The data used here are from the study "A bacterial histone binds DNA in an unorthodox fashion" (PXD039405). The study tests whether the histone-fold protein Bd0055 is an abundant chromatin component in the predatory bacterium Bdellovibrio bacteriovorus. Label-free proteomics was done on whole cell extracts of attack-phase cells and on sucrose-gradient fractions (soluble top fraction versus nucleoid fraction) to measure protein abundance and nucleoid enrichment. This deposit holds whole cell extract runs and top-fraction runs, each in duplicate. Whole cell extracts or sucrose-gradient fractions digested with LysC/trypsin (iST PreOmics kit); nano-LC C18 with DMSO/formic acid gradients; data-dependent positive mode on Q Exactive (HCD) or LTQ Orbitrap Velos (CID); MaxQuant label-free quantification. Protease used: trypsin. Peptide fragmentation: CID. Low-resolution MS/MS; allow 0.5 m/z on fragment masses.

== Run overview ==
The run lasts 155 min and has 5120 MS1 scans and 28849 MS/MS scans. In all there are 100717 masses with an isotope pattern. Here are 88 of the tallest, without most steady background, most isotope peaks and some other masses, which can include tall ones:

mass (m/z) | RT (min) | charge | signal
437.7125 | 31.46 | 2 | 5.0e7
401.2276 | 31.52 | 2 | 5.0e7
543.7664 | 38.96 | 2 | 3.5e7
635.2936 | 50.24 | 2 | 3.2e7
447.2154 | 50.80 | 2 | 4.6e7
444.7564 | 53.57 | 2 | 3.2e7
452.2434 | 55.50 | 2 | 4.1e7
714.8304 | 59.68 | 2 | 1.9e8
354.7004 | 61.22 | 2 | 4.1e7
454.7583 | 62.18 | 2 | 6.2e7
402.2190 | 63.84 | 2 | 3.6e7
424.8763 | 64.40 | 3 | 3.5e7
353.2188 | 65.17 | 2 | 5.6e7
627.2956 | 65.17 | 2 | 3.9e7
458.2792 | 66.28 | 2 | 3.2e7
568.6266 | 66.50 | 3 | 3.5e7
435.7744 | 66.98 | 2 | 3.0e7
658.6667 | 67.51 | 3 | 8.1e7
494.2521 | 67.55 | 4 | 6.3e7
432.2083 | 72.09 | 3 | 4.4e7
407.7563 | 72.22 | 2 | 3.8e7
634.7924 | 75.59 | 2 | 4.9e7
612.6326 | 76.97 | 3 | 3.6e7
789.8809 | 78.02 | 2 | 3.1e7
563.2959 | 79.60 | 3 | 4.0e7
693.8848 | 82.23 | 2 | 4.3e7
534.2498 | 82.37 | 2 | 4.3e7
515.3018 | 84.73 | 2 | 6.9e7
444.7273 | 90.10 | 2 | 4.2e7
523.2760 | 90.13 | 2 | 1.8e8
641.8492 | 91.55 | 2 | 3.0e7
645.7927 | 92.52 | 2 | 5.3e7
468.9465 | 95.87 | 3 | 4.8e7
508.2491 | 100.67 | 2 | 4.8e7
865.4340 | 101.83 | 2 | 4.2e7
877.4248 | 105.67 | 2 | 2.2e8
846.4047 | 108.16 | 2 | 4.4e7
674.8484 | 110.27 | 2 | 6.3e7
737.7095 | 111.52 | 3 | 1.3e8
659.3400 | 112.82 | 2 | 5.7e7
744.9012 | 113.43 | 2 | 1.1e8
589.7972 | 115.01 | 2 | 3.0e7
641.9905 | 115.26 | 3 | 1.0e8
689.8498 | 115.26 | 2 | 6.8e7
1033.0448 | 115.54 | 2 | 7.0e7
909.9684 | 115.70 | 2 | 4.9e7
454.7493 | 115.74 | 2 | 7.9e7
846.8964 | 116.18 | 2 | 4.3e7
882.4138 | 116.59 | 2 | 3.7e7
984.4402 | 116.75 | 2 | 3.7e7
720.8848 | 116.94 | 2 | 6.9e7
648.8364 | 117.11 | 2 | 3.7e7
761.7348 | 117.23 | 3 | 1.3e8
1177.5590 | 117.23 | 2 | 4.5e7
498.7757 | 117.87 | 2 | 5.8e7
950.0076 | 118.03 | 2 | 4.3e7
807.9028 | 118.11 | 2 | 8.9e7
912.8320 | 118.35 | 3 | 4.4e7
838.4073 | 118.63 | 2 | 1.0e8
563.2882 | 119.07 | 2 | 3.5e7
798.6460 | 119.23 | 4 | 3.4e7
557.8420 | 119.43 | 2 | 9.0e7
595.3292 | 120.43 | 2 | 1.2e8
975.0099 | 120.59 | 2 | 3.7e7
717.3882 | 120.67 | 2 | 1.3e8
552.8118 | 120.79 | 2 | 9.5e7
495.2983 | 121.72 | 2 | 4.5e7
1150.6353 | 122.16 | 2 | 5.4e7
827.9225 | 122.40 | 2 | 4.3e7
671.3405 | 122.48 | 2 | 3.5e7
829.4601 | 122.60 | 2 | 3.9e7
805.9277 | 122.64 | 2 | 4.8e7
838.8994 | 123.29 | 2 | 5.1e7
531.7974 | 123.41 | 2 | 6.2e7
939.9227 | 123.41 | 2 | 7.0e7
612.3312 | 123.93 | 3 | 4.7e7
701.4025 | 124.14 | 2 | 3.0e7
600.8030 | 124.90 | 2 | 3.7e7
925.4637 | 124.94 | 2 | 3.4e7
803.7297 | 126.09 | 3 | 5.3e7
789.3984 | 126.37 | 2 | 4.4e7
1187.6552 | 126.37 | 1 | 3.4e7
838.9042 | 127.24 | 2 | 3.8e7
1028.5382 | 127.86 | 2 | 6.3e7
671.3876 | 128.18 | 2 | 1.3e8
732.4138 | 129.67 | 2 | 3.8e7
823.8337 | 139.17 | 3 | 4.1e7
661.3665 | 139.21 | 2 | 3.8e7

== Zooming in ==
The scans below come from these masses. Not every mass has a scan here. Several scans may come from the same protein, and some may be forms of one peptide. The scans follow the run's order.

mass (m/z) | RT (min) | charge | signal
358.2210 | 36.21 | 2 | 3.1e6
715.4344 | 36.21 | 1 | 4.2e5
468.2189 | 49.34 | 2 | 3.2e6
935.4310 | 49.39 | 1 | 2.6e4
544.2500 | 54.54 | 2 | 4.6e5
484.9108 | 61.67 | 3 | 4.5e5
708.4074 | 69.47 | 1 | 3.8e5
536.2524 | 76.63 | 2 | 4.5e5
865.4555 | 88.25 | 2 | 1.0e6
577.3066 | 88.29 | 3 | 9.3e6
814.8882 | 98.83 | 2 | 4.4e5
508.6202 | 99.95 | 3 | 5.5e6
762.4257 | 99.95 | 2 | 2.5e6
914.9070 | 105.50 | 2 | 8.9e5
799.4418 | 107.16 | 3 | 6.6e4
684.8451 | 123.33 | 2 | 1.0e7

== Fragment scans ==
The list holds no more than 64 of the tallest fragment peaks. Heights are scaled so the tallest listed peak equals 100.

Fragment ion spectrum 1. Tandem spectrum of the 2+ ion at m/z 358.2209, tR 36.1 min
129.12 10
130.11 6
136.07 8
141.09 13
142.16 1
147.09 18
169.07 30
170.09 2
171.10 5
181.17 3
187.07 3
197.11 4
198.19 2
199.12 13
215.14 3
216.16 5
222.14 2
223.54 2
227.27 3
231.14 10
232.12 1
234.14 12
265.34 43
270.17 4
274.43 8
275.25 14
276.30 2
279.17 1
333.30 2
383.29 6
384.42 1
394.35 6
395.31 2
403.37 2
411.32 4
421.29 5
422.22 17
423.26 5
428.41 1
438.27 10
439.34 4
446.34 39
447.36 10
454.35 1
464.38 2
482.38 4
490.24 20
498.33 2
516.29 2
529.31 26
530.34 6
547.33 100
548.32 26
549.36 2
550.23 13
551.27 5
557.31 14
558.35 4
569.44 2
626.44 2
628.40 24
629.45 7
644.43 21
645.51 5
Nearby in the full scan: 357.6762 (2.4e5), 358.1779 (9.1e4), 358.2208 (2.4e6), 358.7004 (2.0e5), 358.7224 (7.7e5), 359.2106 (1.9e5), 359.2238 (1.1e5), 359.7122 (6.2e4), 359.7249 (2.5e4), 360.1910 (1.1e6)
Identified fragments: 129.12: y1-18, 141.09: a2, 147.09: y1, 169.07: b2, 216.16: y2-18, 234.14: y2, 265.34: y5-18^2, 270.17: b3, 274.43: y5^2, 333.30: y3, 383.29: b4, 384.42: b4+i, 446.34: y4, 447.36: y4+i, 482.38: b5, 529.31: y5-18, 547.33: y5, 548.32: y5+i, 626.44: y6-18, 644.43: y6, 645.51: y6+i
Proposed peptide: APTLVSK
How sure: secure
Other contenders: -

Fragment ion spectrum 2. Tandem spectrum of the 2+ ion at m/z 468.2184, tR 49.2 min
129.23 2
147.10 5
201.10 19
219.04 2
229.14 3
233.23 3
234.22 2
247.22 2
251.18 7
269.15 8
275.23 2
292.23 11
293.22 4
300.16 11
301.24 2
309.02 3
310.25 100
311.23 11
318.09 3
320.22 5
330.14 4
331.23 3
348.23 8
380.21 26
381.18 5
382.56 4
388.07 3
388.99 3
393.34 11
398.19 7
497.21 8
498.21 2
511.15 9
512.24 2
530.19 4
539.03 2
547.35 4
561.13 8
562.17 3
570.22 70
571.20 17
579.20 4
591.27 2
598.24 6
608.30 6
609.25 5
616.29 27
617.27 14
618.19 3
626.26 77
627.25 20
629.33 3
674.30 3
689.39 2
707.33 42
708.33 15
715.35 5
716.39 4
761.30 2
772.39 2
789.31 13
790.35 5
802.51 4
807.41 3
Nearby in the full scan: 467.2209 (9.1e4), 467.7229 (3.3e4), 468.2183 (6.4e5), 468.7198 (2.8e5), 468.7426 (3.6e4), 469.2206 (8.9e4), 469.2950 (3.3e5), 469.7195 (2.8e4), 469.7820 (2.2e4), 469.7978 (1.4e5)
Identified fragments: 129.23: y1-18, 147.10: y1, 201.10: a2, 229.14: b2, 292.23: y2-18, 310.25: y2, 348.23: b3-18, 497.21: b4, 498.21: b4+i, 570.22: y4, 571.20: y4+i, 598.24: a5, 608.30: b5-18, 626.26: b5, 627.25: b5+i, 689.39: y5-18, 707.33: y5, 708.33: y5+i, 761.30: a6, 789.31: b6, 790.35: b6+i
Proposed peptide: DLHMEYK
How sure: secure
Other contenders: -

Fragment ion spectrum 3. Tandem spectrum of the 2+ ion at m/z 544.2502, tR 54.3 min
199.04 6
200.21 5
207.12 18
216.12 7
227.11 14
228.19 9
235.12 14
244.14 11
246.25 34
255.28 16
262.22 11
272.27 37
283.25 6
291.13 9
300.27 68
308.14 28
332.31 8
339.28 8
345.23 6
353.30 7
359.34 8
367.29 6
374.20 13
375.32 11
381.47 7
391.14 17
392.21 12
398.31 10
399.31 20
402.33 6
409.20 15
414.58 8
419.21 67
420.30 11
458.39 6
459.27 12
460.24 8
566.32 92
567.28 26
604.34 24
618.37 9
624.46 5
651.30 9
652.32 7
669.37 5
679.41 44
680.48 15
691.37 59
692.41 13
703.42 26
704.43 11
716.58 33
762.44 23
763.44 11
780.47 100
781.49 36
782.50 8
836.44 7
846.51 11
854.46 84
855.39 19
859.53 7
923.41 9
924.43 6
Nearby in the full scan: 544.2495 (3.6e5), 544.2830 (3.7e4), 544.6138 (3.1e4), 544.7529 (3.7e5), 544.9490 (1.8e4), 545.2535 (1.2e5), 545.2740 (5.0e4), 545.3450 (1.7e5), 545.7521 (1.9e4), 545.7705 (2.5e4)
Identified fragments: 308.14: b2, 332.31: y3, 391.14: b3-18, 402.33: y4-17, 409.20: b3, 419.21: y4, 420.30: y4+i, 566.32: y5, 567.28: y5+i, 651.30: b5-18, 669.37: b5, 679.41: y6, 680.48: y6+i, 762.44: y7-18, 780.47: y7, 781.49: y7+i, 923.41: b8-18
Proposed peptide: C[+57.0215]M[+15.9949]TLFSNAK
How sure: secure
Other contenders: -

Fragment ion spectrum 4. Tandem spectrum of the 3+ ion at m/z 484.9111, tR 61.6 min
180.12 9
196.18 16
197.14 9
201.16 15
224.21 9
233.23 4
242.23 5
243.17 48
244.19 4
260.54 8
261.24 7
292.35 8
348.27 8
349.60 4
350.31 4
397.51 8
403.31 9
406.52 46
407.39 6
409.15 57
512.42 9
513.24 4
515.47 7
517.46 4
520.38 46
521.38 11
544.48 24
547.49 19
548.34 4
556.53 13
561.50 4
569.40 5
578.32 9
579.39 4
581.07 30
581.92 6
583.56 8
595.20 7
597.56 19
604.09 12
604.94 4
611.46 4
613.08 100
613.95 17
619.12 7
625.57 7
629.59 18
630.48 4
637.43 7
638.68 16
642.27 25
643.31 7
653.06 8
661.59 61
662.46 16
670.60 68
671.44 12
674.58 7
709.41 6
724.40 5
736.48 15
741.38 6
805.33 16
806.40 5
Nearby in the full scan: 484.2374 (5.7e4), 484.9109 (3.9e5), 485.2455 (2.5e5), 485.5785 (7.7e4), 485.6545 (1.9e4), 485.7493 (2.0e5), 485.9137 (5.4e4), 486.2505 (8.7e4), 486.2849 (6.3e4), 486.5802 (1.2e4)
Identified fragments: 201.16: a2, 242.23: y2-18, 243.17: y2-17, 348.27: b3-18, 403.31: b6^2, 406.52: y6^2, 409.15: y9^3, 520.38: y4, 521.38: y4+i, 544.48: y8^2, 597.56: b9^2, 613.08: y9^2, 642.27: b5, 643.31: b5+i, 661.59: b10^2, 805.33: b6, 806.40: b6+i
Proposed peptide: DLHM[+15.9949]EYKPYKI
How sure: secure
Other contenders: -

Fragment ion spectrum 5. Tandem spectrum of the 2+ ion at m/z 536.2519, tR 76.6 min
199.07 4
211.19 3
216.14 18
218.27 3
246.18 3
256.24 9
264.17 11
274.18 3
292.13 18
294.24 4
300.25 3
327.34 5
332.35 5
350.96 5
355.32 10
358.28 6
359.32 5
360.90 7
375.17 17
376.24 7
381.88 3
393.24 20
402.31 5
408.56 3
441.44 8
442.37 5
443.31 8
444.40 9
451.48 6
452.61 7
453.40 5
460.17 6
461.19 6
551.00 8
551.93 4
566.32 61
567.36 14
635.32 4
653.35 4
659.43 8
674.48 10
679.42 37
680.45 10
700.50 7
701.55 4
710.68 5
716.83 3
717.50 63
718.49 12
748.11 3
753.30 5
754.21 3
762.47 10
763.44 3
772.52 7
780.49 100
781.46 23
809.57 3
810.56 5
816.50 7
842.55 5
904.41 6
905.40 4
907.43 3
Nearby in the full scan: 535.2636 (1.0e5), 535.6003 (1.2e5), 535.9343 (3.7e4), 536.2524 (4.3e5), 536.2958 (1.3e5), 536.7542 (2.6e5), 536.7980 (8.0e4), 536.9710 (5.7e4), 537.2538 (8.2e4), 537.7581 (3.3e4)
Against scan 3, the neutral mass is about 16.00 Da lighter. Recurring here: scan 3's y3, y5, y6 and y7. Shifted by that mass: scan 3's b2 to 292.13, b3 to 393.24, b5 to 653.35.
Identified fragments: 218.27: y2, 264.17: a2, 274.18: b2-18, 292.13: b2, 332.35: y3, 375.17: b3-18, 393.24: b3, 402.31: y4-17, 566.32: y5, 567.36: y5+i, 635.32: b5-18, 653.35: b5, 679.42: y6, 680.45: y6+i, 762.47: y7-18, 780.49: y7, 781.46: y7+i, 907.43: b8-18
Proposed peptide: C[+57.0215]MTLFSNAK
How sure: secure
Other contenders: -

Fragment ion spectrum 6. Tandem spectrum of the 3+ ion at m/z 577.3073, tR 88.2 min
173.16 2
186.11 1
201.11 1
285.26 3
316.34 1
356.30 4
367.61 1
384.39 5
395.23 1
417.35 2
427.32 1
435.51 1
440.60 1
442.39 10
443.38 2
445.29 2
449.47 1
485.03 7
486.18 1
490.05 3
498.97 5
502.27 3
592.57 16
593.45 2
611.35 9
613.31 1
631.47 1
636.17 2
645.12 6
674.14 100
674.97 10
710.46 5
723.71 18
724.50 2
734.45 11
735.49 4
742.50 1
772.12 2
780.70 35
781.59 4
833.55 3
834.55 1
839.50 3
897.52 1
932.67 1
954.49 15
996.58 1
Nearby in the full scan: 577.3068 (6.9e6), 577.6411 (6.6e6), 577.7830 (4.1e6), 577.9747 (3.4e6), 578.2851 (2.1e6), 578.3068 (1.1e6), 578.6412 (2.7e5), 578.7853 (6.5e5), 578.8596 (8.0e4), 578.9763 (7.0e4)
Identified fragments: 285.26: b3, 356.30: a4, 384.39: b4, 442.39: y4, 443.38: y4+i, 490.05: b10-18^2, 498.97: b10^2, 592.57: y11^2, 645.12: b12^2, 674.14: y12^2, 723.71: y13^2, 734.45: y6, 735.49: y6+i, 780.70: y14^2, 833.55: y7, 834.55: y7+i, 897.52: b9, 996.58: b10
Proposed peptide: GLNVYGGHVVYEPVAR
How sure: secure
Other contenders: -

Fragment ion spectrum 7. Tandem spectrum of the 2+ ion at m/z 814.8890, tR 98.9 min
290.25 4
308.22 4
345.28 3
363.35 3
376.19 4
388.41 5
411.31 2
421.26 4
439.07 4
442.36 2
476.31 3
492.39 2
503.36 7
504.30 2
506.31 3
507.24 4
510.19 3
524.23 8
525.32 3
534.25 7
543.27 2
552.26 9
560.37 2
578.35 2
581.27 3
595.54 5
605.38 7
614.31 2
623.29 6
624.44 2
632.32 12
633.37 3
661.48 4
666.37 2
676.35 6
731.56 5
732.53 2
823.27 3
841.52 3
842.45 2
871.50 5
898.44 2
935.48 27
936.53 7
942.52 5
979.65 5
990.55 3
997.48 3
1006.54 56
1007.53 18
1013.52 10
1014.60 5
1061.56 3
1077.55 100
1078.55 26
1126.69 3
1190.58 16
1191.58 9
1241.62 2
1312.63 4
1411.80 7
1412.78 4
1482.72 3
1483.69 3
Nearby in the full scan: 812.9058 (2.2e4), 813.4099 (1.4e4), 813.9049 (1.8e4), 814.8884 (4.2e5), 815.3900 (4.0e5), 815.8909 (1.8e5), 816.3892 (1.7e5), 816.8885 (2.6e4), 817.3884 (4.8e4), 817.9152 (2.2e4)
Identified fragments: 290.25: b3-18, 308.22: b3, 388.41: y4, 411.31: a4, 421.26: b4-18, 439.07: b4, 503.36: y5, 504.30: y5+i, 524.23: a5, 534.25: b5-18, 552.26: b5, 605.38: b6-18, 614.31: y6-18, 623.29: b6, 624.44: b6+i, 632.32: y6, 633.37: y6+i, 661.48: y13^2, 666.37: a7, 676.35: b7-18, 731.56: y7, 732.53: y7+i, 841.52: b8, 842.45: b8+i, 898.44: b9, 935.48: y9, 936.53: y9+i, 997.48: b10, 1006.54: y10, 1007.53: y10+i, 1077.55: y11, 1078.55: y11+i, 1190.58: y12, 1191.58: y12+i, 1241.62: b12, 1312.63: b13, 1411.80: b14, 1412.78: b14+i, 1482.72: b15, 1483.69: b15+i
Proposed peptide: YGSMIAAM[+15.9949]GVEDAVAK
How sure: uncertain
Other contenders: YGSMLAAM[+15.9949]GVEDAVAK (uncertain)

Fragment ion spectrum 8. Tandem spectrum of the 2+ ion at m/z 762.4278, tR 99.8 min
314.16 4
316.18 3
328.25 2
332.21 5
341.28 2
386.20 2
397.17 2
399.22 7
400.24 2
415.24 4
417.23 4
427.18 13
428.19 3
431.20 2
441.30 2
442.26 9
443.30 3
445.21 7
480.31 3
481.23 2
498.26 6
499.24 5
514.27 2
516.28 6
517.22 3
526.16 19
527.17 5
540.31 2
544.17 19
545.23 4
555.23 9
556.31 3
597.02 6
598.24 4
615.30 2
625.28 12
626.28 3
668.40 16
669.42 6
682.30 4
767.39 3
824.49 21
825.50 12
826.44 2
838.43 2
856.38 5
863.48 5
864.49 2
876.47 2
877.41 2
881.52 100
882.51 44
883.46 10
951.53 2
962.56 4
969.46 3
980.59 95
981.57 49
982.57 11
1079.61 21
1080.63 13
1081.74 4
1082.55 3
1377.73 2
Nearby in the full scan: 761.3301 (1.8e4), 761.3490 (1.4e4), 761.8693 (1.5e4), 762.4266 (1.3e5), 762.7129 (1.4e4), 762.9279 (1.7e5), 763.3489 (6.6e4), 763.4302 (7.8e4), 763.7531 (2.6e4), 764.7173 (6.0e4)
Identified fragments: 314.16: b3-18, 332.21: b3, 341.28: y3, 417.23: a4, 427.18: b4-18, 442.26: y4, 443.30: y4+i, 445.21: b4, 516.28: a5, 526.16: b5-18, 527.17: b5-18+i, 540.31: y11^2, 544.17: b5, 545.23: b5+i, 555.23: y5, 556.31: y5+i, 597.02: y12^2, 615.30: a6, 625.28: b6-18, 668.40: y6, 669.42: y6+i, 682.30: b7-18, 767.39: y7, 824.49: y8, 825.50: y8+i, 838.43: b9-18, 856.38: b9, 863.48: y9-18, 881.52: y9, 882.51: y9+i, 951.53: b10-18, 962.56: y10-18, 969.46: b10, 980.59: y10, 981.57: y10+i, 1079.61: y11, 1080.63: y11+i
Proposed peptide: ESDLVVGGVLITGHK
How sure: secure
Other contenders: -

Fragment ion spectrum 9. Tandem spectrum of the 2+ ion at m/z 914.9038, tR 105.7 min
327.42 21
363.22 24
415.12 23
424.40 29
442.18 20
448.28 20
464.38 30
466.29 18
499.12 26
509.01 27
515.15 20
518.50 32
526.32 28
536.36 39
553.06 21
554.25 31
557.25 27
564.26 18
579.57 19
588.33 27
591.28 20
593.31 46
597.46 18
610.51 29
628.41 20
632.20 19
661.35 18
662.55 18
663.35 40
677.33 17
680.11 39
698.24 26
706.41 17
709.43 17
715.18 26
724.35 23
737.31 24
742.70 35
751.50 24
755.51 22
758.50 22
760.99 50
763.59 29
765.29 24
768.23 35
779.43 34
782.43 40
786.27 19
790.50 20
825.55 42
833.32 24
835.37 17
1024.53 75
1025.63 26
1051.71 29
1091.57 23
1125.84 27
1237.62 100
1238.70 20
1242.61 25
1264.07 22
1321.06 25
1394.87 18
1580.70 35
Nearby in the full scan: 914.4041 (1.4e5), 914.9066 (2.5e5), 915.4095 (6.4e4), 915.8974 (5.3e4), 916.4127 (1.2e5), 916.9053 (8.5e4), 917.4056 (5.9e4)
Identified fragments: -
Proposed peptide: no peptide assigned

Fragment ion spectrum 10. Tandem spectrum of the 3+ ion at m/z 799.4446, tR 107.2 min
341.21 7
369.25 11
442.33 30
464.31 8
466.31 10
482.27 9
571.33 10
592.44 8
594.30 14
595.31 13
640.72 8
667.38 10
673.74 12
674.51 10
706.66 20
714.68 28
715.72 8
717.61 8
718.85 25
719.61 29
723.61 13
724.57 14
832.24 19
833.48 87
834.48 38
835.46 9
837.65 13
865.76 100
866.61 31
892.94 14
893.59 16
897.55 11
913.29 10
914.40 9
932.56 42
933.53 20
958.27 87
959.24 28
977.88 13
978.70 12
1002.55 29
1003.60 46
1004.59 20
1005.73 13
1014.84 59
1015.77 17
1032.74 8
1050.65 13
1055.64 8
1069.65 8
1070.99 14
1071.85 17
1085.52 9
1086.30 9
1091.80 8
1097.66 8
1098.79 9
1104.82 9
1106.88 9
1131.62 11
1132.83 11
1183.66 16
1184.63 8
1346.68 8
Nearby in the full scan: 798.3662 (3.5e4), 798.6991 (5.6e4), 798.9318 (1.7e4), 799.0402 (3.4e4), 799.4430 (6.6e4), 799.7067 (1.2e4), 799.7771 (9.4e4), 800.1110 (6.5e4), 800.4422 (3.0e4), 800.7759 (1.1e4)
Against scan 6, the neutral mass is about 666.41 Da heavier. The peaks in common include scan 6's y4, y7, y11^2, y12^2 and y13^2. Shifted by that mass, divided by the ion's charge: that scan's b4 to 1050.65 (b10 here), b10^2 to 832.24 (b16^2 here).
Identified fragments: 341.21: a4, 369.25: b4, 442.33: y4, 464.31: b5-18, 482.27: b5, 571.33: y5, 592.44: y11^2, 667.38: b6, 673.74: y12^2, 723.61: y13^2, 832.24: b16^2, 833.48: y7, 834.48: y7+i, 837.65: b8, 865.76: y16^2, 932.56: y8, 933.53: y8+i, 958.27: y17^2, 1014.84: y18^2, 1032.74: b10-18, 1050.65: b10, 1069.65: y9, 1070.99: y19^2, 1106.88: y20^2, 1183.66: y11, 1184.63: y11+i, 1346.68: y12
Proposed peptide: SPALLK[+57.0215]GLNVYGGHVVYEPVAR
How sure: favoured
Other contenders: -

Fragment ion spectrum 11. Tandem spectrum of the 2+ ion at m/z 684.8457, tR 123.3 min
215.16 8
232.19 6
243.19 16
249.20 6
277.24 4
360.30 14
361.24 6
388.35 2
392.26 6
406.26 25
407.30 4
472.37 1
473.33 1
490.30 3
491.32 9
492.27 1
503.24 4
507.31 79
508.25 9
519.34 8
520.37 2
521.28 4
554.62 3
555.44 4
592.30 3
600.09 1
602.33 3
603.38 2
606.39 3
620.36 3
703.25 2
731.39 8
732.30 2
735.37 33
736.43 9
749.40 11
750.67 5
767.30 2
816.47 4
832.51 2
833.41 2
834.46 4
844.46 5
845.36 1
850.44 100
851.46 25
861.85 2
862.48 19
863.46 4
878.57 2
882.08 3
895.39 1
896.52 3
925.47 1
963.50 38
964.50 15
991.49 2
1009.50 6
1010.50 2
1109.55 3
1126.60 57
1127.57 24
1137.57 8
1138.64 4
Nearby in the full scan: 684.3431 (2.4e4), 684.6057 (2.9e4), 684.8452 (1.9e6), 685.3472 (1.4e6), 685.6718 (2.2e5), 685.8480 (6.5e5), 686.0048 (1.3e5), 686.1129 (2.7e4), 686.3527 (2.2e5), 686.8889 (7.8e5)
Identified fragments: 232.19: y2, 243.19: b2, 360.30: y3, 406.26: b3, 407.30: b3+i, 490.30: y4-17, 491.32: a4, 507.31: y4, 508.25: y4+i, 519.34: b4, 520.37: b4+i, 606.39: a5, 620.36: y5, 731.39: b6-18, 732.30: b6-18+i, 735.37: y6, 736.43: y6+i, 749.40: b6, 834.46: a7, 844.46: b7-18, 845.36: b7-18+i, 850.44: y7, 851.46: y7+i, 862.48: b7, 863.46: b7+i, 963.50: y8, 964.50: y8+i, 991.49: b8-18, 1009.50: b8, 1010.50: b8+i, 1126.60: y9, 1127.57: y9+i, 1137.57: b9, 1138.64: b9+i
Proposed peptide: LEYLDDIFQGR
How sure: secure
Other contenders: -

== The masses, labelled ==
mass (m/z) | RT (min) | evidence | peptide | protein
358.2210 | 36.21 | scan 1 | APTLVSK | alaDH
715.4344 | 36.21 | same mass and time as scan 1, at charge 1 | APTLVSK | alaDH
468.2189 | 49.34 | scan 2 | DLHMEYK | alaDH
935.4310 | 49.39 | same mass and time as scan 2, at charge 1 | DLHMEYK | alaDH
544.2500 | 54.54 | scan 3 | C[+57.0215]M[+15.9949]TLFSNAK | alaDH
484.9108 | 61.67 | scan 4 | DLHM[+15.9949]EYKPYKI | alaDH
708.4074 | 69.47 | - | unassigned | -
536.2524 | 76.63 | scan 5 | C[+57.0215]MTLFSNAK | alaDH
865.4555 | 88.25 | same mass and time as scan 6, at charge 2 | GLNVYGGHVVYEPVAR | alaDH
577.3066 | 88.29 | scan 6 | GLNVYGGHVVYEPVAR | alaDH
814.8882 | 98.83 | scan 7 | YGSMIAAM[+15.9949]GVEDAVAK (I or L uncertain) | alaDH
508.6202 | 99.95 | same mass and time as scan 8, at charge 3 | ESDLVVGGVLITGHK | alaDH
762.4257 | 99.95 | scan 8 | ESDLVVGGVLITGHK | alaDH
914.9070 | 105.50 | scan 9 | unassigned | -
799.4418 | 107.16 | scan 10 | SPALLK[+57.0215]GLNVYGGHVVYEPVAR (uncertain) | alaDH, if the peptide is right
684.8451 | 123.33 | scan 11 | LEYLDDIFQGR | alaDH

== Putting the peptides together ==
- Scans 1, 2, 3, 4, 5, 6, 7, 8 and 11: 8 peptides of Alanine dehydrogenase (alaDH, Q6MKC3). These scans cover residues 204-223, 231-252, 320-335 and 342-368 of its 368 residues. Scan 10 may belong here too.